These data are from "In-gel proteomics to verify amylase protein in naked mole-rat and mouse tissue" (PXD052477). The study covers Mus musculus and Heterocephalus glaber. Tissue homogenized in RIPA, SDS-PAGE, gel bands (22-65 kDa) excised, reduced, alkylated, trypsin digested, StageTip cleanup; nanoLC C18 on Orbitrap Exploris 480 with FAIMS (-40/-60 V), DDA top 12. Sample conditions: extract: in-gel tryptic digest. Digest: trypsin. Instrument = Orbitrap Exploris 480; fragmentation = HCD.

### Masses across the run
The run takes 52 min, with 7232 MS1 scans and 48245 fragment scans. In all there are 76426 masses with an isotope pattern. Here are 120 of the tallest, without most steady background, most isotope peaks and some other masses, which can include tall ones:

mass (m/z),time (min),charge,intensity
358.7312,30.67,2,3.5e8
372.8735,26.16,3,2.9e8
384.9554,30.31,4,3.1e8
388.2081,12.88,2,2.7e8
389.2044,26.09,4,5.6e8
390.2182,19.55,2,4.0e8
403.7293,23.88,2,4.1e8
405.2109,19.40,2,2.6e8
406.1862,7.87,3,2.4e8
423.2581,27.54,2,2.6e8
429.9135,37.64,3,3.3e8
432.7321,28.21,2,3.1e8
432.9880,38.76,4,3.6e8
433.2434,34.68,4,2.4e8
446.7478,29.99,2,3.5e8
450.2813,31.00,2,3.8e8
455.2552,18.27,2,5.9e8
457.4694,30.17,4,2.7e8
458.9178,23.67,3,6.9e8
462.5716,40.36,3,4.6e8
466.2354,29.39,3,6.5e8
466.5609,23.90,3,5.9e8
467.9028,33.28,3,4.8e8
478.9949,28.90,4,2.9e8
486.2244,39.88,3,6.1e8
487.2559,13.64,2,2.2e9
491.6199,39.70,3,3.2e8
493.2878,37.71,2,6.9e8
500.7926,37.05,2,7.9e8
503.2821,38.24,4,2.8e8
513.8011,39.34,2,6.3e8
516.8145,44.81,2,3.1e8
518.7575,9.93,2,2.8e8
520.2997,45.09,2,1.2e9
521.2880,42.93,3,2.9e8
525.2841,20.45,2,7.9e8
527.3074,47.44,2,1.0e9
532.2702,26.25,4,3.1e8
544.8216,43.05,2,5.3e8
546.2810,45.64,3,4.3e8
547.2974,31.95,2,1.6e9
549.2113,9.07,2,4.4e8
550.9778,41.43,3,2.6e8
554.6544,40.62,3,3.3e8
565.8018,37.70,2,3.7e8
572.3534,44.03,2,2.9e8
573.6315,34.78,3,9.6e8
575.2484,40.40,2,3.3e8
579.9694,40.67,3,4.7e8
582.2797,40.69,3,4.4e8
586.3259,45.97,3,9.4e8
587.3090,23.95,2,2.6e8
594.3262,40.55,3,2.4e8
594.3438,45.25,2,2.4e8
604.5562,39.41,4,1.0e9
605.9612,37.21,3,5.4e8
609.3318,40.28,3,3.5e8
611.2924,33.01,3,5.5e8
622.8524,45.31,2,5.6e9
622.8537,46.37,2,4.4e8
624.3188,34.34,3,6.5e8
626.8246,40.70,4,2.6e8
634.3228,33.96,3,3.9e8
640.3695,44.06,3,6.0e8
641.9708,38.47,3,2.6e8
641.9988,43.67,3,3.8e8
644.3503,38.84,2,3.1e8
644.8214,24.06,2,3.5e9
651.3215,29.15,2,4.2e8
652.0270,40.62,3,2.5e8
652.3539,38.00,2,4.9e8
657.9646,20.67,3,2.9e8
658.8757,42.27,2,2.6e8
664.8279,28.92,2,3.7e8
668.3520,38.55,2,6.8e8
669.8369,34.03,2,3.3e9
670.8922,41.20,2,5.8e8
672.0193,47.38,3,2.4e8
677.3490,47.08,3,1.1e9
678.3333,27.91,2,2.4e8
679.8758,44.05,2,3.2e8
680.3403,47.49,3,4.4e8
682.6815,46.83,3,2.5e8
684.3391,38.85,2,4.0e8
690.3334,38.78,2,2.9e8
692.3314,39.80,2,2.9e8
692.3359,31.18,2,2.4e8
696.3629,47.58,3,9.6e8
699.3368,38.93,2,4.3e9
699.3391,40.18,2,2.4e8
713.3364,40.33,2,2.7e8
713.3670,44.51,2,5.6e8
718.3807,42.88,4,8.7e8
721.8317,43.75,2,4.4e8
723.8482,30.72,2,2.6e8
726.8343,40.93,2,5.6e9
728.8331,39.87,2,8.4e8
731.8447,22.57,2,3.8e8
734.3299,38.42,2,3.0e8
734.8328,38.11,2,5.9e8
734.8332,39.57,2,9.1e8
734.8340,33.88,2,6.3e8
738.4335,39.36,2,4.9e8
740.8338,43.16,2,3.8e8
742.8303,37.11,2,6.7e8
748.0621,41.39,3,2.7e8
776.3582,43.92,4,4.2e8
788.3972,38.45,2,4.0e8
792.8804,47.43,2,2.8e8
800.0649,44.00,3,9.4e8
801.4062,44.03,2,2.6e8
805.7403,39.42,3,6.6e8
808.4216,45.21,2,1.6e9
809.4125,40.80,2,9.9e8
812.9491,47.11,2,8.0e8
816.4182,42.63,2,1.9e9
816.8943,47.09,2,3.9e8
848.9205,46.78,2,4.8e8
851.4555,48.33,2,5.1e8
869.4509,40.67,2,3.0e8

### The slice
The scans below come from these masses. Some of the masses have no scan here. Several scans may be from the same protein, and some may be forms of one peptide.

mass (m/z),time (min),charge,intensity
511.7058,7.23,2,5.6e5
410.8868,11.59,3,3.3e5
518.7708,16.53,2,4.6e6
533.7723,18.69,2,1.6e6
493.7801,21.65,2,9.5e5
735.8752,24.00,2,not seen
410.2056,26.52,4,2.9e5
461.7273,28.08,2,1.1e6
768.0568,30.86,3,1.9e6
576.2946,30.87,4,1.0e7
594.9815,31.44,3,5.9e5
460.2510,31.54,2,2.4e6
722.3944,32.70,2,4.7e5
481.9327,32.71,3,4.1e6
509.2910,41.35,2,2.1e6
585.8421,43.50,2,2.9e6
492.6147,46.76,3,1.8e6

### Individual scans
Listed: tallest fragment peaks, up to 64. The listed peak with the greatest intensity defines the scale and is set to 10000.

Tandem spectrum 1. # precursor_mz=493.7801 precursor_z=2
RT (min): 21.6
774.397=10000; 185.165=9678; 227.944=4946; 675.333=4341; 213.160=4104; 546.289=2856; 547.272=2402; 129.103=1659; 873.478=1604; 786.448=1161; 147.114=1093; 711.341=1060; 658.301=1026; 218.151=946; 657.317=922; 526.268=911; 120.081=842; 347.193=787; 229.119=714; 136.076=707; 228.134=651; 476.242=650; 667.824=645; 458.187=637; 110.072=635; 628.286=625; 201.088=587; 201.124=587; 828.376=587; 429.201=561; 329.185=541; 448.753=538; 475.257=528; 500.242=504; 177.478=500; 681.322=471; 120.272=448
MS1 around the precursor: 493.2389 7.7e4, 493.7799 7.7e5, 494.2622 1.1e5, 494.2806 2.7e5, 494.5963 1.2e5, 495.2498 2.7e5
Annotated peaks: 129.10 is y1-H2O | 147.11 is y1 | 185.17 is a2 | 201.12 is y2-NH3 | 213.16 is b2 | 218.15 is y2 | 229.12 is VE internal | 458.19 is EVDN internal | 546.29 is y5 | 657.32 is y6-H2O | 658.30 is y6-NH3 | 675.33 is y6 | 774.40 is y7 | 873.48 is y8
First choice: LVVEVDNAK
How sure: secure, 99%
Source protein: Keratin, type I cuticular Ha1 (GW7_06887, G5B0N4, Heterocephalus glaber) (or a close relative)

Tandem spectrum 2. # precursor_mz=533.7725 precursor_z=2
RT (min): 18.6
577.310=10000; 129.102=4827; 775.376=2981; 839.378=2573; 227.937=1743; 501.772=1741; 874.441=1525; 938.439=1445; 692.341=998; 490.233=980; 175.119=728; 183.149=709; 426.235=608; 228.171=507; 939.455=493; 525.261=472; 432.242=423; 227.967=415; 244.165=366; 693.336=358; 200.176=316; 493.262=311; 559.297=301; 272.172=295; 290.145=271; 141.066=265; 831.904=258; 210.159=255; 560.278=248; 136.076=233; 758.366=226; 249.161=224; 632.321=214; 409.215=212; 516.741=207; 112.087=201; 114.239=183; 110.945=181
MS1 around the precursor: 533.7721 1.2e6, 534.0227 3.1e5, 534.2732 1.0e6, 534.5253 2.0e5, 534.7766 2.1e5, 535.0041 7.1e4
Annotated peaks: 112.09 is immonium R-NH3 | 175.12 is y1 | 200.18 is a2 | 210.16 is b2-H2O | 228.17 is b2 | 409.22 is y3 | 426.24 is b4-CH4SO | 490.23 is b4 | 501.77 is parent-CH4SO(2+) | 525.26 is parent-NH3(2+) | 559.30 is y5-H2O | 560.28 is y5-NH3 | 577.31 is y5 | 692.34 is y6 | 775.38 is y7-CH4SO | 839.38 is y7 | 874.44 is y8-CH4SO | 938.44 is y8
First choice: KVM(+15.99)DPAFSR
How sure: secure, 99%
Source protein: Cholesterol 24-hydroxylase (LOC101708822, A0AAX6NU75, Heterocephalus glaber)

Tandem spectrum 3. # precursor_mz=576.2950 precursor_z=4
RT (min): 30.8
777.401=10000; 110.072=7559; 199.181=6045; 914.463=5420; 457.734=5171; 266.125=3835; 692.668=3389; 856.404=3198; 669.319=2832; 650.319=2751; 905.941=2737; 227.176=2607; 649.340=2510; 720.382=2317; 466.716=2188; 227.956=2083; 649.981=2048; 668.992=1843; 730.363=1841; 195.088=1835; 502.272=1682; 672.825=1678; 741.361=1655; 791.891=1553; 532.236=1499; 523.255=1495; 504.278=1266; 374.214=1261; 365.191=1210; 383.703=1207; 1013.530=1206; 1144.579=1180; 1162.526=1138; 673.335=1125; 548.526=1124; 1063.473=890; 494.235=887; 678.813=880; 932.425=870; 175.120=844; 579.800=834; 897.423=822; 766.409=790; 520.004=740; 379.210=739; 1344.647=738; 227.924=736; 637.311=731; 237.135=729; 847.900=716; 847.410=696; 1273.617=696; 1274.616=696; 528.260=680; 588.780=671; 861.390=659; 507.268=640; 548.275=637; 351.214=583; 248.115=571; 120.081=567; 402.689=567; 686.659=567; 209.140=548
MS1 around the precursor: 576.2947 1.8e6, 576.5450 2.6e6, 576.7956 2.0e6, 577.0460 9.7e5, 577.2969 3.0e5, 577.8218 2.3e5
Annotated peaks: 110.07 is immonium H | 120.08 is immonium F | 175.12 is y1 | 195.09 is GH internal | 199.18 is a2 | 209.14 is HV-CO internal | 227.18 is b2 | 237.14 is HV internal | 266.13 is AGH internal | 365.19 is AGHV internal | 374.21 is y3 | 379.21 is LAGH internal | 457.73 is y8(2+) | 502.27 is y4 | 507.27 is y9(2+) | 528.26 is b15(3+) | 579.80 is b11(2+) | 637.31 is y11(2+) | 649.34 is y5 | 649.98 is y17(3+) | 650.32 is y17(3+) M+1 | 668.99 is y18(3+) | 672.83 is y12(2+) | 692.67 is y19(3+) | 720.38 is y6 | 730.36 is y20(3+) | 741.36 is y13(2+) | 777.40 is y7 | 791.89 is b15(2+) | 847.41 is y15-H2O(2+) | 847.90 is y15-NH3(2+) | 856.40 is y15(2+) | 905.94 is y16(2+) | 914.46 is y8 | 1013.53 is y9 | 1144.58 is y10 | 1273.62 is y11 | 1274.62 is y11 M+1 | 1344.65 is y12
First choice: ILAGHVETHAEMVHGAFQAQR
How sure: favoured, 75%

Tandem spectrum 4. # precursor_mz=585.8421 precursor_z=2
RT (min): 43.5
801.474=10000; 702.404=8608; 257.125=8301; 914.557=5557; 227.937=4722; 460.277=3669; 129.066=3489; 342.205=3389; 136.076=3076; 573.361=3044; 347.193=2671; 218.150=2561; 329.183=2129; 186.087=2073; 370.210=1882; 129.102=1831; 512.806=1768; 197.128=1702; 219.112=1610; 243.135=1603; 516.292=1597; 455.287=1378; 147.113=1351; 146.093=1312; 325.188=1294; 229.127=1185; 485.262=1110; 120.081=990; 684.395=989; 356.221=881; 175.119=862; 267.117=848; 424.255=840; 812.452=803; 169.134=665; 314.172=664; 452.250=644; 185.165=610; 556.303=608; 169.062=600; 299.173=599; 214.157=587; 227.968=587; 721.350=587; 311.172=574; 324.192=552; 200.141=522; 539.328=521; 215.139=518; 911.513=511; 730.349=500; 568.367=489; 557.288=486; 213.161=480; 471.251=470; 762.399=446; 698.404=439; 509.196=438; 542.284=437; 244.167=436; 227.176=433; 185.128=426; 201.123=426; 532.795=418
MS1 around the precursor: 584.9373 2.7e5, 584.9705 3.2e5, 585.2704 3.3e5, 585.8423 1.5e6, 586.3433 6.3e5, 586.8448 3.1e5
Annotated peaks: 129.07 is b2 | 129.10 is y1-H2O | 147.11 is y1 | 185.17 is LV-CO internal | 186.09 is GQ internal | 200.14 is y2-H2O | 201.12 is y2-NH3 | 213.16 is LV internal | 215.14 is EI-CO internal | 218.15 is y2 | 227.18 is IL internal | 229.13 is a3 | 243.14 is EI internal | 257.13 is b3 | 299.17 is GQL internal | 314.17 is LEA internal | 324.19 is LVE-H2O internal | 329.18 is y3-H2O | 342.21 is LVE internal | 347.19 is y3 | 356.22 is EIL internal | 370.21 is b4 | 452.25 is b5-NH3 | 455.29 is LVEI internal | 460.28 is y4 | 485.26 is EILE internal | 512.81 is y9-H2O(2+) | 573.36 is y5 | 684.40 is y6-H2O | 702.40 is y6 | 801.47 is y7 | 914.56 is y8
First choice: AGQLVEILEAK
How sure: secure, 99%
Source protein: Cholesterol 24-hydroxylase (LOC101708822, A0AAX6NU75, Heterocephalus glaber)

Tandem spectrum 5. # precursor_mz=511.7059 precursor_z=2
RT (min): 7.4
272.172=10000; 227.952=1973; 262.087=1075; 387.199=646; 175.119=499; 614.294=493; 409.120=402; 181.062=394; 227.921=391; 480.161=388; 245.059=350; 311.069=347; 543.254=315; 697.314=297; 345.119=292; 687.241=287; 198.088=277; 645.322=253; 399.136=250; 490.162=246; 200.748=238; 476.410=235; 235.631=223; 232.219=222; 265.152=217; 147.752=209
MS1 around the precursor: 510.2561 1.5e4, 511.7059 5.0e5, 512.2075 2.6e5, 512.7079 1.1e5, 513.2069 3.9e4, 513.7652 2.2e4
Annotated peaks: none made
First choice: unassigned

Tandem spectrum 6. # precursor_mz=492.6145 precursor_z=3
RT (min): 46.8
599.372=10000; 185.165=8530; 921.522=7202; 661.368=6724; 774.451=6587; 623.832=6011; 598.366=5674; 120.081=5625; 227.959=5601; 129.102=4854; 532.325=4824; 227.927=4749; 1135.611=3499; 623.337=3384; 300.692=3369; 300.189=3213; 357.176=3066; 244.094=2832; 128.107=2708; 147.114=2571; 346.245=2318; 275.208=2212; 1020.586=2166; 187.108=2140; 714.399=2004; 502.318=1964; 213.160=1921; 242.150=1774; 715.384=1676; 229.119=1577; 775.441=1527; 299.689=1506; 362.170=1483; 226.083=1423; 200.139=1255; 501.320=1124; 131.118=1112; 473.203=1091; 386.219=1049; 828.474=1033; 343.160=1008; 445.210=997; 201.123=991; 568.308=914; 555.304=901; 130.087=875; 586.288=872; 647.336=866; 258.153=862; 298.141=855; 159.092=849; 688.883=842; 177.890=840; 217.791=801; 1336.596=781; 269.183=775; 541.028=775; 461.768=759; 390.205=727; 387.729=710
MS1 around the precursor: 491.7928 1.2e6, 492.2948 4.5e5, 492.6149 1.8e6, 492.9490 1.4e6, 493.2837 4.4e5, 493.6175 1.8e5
Annotated peaks: 120.08 is immonium F | 129.10 is y1-H2O | 130.09 is y1-NH3 | 147.11 is y1 | 159.09 is immonium W | 185.17 is a2 | 200.14 is AK internal | 213.16 is b2 | 242.15 is LQ internal | 244.09 is QD internal | 258.15 is y4-NH3(2+) | 275.21 is y2 | 343.16 is QDV internal | 346.25 is y3 | 357.18 is LQD internal | 362.17 is DVF internal | 386.22 is WAK internal | 387.73 is y6(2+) | 390.21 is FLE internal | 532.33 is y4 | 568.31 is y9(2+) | 623.34 is y10-H2O(2+) | 623.83 is y10-NH3(2+) | 661.37 is y5 | 688.88 is y11(2+) | 774.45 is y6 | 921.52 is y7 | 1020.59 is y8 | 1135.61 is y9
First choice: VLQDVFLEWAKK
How sure: secure, 99%
Source protein: Cholesterol 24-hydroxylase (LOC101708822, A0AAX6NU75, Heterocephalus glaber)

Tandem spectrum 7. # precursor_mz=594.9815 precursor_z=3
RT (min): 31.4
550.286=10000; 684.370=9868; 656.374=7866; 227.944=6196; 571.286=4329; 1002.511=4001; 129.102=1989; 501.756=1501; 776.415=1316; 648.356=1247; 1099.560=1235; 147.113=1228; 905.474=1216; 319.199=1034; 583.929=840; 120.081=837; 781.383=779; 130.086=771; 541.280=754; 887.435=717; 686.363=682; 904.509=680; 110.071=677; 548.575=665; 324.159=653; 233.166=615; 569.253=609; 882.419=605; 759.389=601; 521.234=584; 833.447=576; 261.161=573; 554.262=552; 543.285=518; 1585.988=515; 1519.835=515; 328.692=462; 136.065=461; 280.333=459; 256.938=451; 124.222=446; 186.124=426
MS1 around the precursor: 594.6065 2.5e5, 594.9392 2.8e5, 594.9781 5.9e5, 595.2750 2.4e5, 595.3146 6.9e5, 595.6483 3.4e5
Annotated peaks: 129.10 is y1-H2O | 130.09 is y1-NH3 | 147.11 is y1 | 319.20 is y3 | 501.76 is y9(2+) | 541.28 is y10-H2O(2+) | 543.29 is a5 | 550.29 is y10(2+) | 554.26 is b5-NH3 | 571.29 is b5 | 648.36 is y6 | 656.37 is a6 | 684.37 is b6 | 759.39 is y7-NH3 | 776.42 is y7 | 887.44 is y8-H2O | 905.47 is y8 | 1002.51 is y9 | 1099.56 is y10
First choice: EREVGIPPEQSLETAK
How sure: secure, 99%
Source protein: Actin-related protein 3B (Actr3b, Q641P0, Mus musculus)

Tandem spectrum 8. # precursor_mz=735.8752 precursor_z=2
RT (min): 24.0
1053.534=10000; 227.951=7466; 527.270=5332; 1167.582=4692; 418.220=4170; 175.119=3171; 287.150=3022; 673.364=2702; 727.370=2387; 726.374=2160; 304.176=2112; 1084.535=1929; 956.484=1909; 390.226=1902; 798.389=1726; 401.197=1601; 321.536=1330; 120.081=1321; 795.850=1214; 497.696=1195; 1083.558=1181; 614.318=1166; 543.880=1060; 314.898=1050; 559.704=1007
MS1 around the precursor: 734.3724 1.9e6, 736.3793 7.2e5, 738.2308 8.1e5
Annotated peaks: 120.08 is immonium F | 175.12 is y1 | 287.15 is b2-NH3 | 304.18 is b2 | 390.23 is a3 | 401.20 is b3-NH3 | 418.22 is b3 | 527.27 is y10(2+) | 673.36 is y6 | 727.37 is parent-NH3(2+) | 798.39 is b7 | 956.48 is y9 | 1053.53 is y10 | 1167.58 is b11
First choice: FRNPPGEGALQER
How sure: secure, 99%
Source protein: Cell cycle control protein (Tmem30a, A0AAX6Q1T9, Heterocephalus glaber)

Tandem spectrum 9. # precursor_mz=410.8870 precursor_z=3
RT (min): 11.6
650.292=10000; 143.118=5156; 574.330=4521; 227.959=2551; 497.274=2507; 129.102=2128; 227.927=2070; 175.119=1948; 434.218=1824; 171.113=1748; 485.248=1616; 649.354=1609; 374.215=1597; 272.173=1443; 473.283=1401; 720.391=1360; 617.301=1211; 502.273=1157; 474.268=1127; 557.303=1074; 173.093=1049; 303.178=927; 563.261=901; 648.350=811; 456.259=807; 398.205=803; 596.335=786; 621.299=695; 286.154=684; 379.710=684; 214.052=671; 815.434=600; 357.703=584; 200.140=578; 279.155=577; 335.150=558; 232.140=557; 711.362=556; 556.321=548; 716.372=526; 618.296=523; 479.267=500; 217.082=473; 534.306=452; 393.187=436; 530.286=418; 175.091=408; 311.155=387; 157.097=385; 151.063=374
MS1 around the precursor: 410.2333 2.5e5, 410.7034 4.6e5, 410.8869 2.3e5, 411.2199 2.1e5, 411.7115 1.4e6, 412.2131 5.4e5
Annotated peaks: 175.12 is y1 | 217.08 is b2 | 286.15 is y2-NH3 | 303.18 is y2 | 374.22 is y3 | 398.21 is b4-H2O | 485.25 is y4-NH3 | 497.27 is b5-H2O | 502.27 is y4 | 596.34 is b6-H2O | 617.30 is y5 | 711.36 is b7-H2O | 716.37 is y6 | 815.43 is y7
First choice: ESAKVVDQAQR
How sure: secure, 99%
Source protein: Actin-related protein 3B (Actr3b, Q641P0, Mus musculus)

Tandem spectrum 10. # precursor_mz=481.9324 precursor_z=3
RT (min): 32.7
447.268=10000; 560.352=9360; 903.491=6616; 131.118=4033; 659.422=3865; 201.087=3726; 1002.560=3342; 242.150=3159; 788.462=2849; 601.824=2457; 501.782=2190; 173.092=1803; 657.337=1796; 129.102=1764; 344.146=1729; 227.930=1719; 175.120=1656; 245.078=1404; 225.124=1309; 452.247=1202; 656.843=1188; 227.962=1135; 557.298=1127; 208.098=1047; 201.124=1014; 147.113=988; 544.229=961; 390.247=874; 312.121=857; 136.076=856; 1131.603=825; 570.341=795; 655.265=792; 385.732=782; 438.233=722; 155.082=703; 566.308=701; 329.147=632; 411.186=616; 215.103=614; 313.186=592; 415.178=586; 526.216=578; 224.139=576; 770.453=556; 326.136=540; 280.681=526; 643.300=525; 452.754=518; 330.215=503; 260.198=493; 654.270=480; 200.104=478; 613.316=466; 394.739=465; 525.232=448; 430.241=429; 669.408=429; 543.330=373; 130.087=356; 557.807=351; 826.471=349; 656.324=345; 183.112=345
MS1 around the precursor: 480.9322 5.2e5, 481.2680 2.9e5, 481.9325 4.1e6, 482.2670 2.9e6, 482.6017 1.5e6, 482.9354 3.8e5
Annotated peaks: 173.09 is AE-CO internal | 175.12 is y1 | 200.10 is QA internal | 201.09 is AE internal | 215.10 is VD internal | 224.14 is y4(2+) | 225.12 is b2-NH3 | 242.15 is b2 | 245.08 is DE internal | 280.68 is y5(2+) | 313.19 is b3 | 326.14 is EVD-H2O internal | 329.15 is QAE internal | 330.22 is y6(2+) | 344.15 is EVD internal | 385.73 is y7-H2O(2+) | 390.25 is y3 | 394.74 is y7(2+) | 430.24 is y4-NH3 | 447.27 is y4 | 452.25 is y8(2+) | 501.78 is y9(2+) | 543.33 is y5-NH3 | 557.30 is y10-H2O(2+) | 560.35 is y5 | 566.31 is y10(2+) | 601.82 is y11(2+) | 656.32 is b6 | 656.84 is y12-H2O(2+) | 657.34 is y12-NH3(2+) | 659.42 is y6 | 770.45 is y7-H2O | 788.46 is y7 | 903.49 is y8 | 1002.56 is y9 | 1131.60 is y10
First choice: LQAEVDEVIGSKR
How sure: secure, 99%
Source protein: Cholesterol 24-hydroxylase (LOC101708822, A0AAX6NU75, Heterocephalus glaber)

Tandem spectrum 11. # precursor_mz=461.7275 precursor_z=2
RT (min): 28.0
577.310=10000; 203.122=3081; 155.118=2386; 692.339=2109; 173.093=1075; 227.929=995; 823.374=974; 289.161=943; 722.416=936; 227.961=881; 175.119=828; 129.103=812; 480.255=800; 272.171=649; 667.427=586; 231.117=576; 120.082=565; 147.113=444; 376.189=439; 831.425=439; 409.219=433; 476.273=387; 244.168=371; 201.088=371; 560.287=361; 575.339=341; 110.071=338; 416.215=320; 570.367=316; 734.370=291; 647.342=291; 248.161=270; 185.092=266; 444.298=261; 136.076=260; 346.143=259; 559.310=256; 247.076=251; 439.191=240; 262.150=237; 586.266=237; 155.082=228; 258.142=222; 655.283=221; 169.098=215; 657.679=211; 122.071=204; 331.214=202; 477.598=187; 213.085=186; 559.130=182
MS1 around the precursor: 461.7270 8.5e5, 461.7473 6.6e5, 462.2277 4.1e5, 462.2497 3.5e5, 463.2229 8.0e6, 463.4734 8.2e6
Against scan 2, the neutral mass is about 144.09 Da lighter. The peaks in common include that scan's y1, y3, y5 and y6. Moved by the same mass: that scan's b4 to 346.14 (b3 here).
Annotated peaks: 120.08 is immonium F | 169.10 is PA internal | 175.12 is y1 | 185.09 is DP-CO internal | 203.12 is a2 | 213.09 is DP internal | 231.12 is b2 | 247.08 is MD internal | 262.15 is y2 | 289.16 is y5(2+) | 346.14 is b3 | 409.22 is y3 | 480.26 is y4 | 560.29 is y5-NH3 | 577.31 is y5 | 692.34 is y6 | 823.37 is y7
First choice: VMDPAFSR
How sure: secure, 99%
Source protein: Cholesterol 24-hydroxylase (LOC101708822, A0AAX6NU75, Heterocephalus glaber)

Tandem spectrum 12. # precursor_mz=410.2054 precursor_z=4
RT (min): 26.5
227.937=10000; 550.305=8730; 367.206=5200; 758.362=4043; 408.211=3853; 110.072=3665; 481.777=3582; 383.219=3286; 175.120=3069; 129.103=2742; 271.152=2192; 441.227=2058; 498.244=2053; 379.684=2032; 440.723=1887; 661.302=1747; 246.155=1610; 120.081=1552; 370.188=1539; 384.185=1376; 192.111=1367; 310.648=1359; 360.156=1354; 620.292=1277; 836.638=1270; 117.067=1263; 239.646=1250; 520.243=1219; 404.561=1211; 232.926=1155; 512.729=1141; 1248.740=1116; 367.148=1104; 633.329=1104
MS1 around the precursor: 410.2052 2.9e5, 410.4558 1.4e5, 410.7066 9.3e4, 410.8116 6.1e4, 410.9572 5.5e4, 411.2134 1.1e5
Annotated peaks: 110.07 is immonium H | 120.08 is immonium F | 175.12 is y1 | 192.11 is y3(2+) | 246.16 is y2 | 271.15 is b2 | 310.65 is b5(2+) | 360.16 is PDF internal | 379.68 is y6(2+) | 383.22 is y3 | 384.19 is b6(2+) | 408.21 is b3 | 440.72 is b7(2+) | 441.23 is b7(2+) M+1 | 498.24 is y4 | 620.29 is b5 | 661.30 is y5 | 758.36 is y6
First choice: NRHPDFLPYDHAR
How sure: secure, 99%
Source protein: Receptor-type tyrosine-protein phosphatase-like N (Ptprn, Q60673, Mus musculus)

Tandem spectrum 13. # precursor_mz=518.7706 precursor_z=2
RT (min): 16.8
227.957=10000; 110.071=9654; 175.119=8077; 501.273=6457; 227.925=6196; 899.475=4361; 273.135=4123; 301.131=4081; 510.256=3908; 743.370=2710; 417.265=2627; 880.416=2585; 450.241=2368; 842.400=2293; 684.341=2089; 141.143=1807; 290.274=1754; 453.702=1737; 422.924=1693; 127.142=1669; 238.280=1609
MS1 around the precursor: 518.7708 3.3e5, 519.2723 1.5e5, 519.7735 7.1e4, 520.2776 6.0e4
Annotated peaks: none made
First choice: no reliable match

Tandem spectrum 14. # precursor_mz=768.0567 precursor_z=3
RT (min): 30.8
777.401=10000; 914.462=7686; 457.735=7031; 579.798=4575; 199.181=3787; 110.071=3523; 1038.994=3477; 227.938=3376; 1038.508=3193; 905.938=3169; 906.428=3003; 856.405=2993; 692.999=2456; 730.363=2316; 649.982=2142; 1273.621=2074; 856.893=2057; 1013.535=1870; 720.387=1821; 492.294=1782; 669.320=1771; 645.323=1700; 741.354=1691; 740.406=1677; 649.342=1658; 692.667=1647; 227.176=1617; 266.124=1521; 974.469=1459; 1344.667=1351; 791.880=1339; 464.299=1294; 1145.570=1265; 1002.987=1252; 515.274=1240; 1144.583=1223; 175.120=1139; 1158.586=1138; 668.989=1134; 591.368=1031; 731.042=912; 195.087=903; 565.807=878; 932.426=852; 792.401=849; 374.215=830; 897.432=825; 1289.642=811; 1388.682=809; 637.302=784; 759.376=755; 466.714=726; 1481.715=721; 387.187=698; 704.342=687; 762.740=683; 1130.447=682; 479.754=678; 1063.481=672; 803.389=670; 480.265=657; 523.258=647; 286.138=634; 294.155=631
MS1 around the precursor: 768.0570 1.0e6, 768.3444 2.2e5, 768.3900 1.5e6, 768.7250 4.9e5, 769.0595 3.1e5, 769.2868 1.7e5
Annotated peaks: 110.07 is immonium H | 175.12 is y1 | 195.09 is GH internal | 199.18 is a2 | 227.18 is b2 | 266.12 is AGH internal | 294.16 is GHV internal | 374.22 is y3 | 457.74 is y8(2+) | 464.30 is a5 | 479.75 is b9(2+) | 492.29 is b5 | 515.27 is b10(2+) | 579.80 is b11(2+) | 591.37 is b6 | 637.30 is y11(2+) | 645.32 is b12(2+) | 649.34 is y5 | 668.99 is y18(3+) | 669.32 is y18(3+) M+1 | 692.67 is y19(3+) | 693.00 is y19(3+) M+1 | 720.39 is y6 | 730.36 is y20(3+) | 741.35 is y13(2+) | 777.40 is y7 | 791.88 is b15(2+) | 856.41 is y15(2+) | 897.43 is y8-NH3 | 905.94 is y16(2+) | 914.46 is y8 | 974.47 is y17(2+) | 1002.99 is y18(2+) | 1013.54 is y9 | 1038.51 is y19(2+) | 1144.58 is y10 | 1158.59 is b11 | 1273.62 is y11 | 1289.64 is b12 | 1344.67 is y12 | 1388.68 is b13 | 1481.72 is y13
First choice: ILAGHVETHAEMVHGAFQAQR
How sure: favoured, 75%

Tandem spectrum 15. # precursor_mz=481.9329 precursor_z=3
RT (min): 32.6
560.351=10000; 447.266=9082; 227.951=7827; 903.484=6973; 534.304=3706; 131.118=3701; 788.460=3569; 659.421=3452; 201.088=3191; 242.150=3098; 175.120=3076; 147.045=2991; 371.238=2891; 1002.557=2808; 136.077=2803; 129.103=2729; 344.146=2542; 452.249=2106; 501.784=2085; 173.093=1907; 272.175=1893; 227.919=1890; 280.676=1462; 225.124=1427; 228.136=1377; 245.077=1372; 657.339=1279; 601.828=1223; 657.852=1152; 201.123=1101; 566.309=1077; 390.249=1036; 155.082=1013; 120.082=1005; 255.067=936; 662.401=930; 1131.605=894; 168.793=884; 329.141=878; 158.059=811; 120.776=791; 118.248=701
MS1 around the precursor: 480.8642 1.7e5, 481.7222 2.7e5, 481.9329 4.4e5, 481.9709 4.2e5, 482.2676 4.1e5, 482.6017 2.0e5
Same precursor as scan 10 and at about the same time. Shared peaks include scan 10's y7, y8, y8(2+), y9, y9(2+), y10, y10(2+) and y11(2+).
Annotated peaks: 173.09 is AE-CO internal | 175.12 is y1 | 201.09 is AE internal | 225.12 is b2-NH3 | 242.15 is b2 | 245.08 is DE internal | 280.68 is y5(2+) | 344.15 is EVD internal | 390.25 is y3 | 447.27 is y4 | 452.25 is y8(2+) | 501.78 is y9(2+) | 560.35 is y5 | 566.31 is y10(2+) | 601.83 is y11(2+) | 657.34 is y12-NH3(2+) | 659.42 is y6 | 788.46 is y7 | 903.48 is y8 | 1002.56 is y9 | 1131.61 is y10
First choice: LQAEVDEVIGSKR
How sure: secure, 99%
Source protein: Cholesterol 24-hydroxylase (LOC101708822, A0AAX6NU75, Heterocephalus glaber)

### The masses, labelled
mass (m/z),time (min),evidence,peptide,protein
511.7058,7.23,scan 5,unknown,-
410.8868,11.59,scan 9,ESAKVVDQAQR,Actr3b
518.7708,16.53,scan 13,unknown,-
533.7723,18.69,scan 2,KVM(+15.99)DPAFSR,Cholesterol 24-hydroxylase (A0AAX6NU75)
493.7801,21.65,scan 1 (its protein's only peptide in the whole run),LVVEVDNAK,"Keratin, type I cuticular Ha1 (G5B0N4) (or a close relative) (rests on one peptide)"
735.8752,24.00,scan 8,FRNPPGEGALQER,Tmem30a
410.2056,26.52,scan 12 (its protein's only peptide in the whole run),NRHPDFLPYDHAR,Ptprn (rests on one peptide)
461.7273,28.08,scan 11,VMDPAFSR,Cholesterol 24-hydroxylase (A0AAX6NU75)
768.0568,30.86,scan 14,ILAGHVETHAEMVHGAFQAQR (uncertain),-
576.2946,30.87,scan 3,ILAGHVETHAEMVHGAFQAQR (uncertain),-
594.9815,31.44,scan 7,EREVGIPPEQSLETAK,Actr3b
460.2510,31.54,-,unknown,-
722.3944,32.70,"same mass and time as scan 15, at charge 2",LQAEVDEVIGSKR,Cholesterol 24-hydroxylase (A0AAX6NU75)
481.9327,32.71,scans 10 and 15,LQAEVDEVIGSKR,Cholesterol 24-hydroxylase (A0AAX6NU75)
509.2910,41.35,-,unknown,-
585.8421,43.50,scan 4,AGQLVEILEAK,Cholesterol 24-hydroxylase (A0AAX6NU75)
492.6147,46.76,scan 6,VLQDVFLEWAKK,Cholesterol 24-hydroxylase (A0AAX6NU75)

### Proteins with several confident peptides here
- Scans 2, 4, 6, 10, 11 and 15: 5 peptides of Cholesterol 24-hydroxylase (LOC101708822, A0AAX6NU75, Heterocephalus glaber). These scans cover residues 59-70, 139-147, 161-171 and 328-340 of its 500 residues.
- Scans 7 and 9: 2 peptides of Actin-related protein 3B (Actr3b, Q641P0, Mus musculus). These scans cover residues 39-49 and 210-225 of its 418 residues.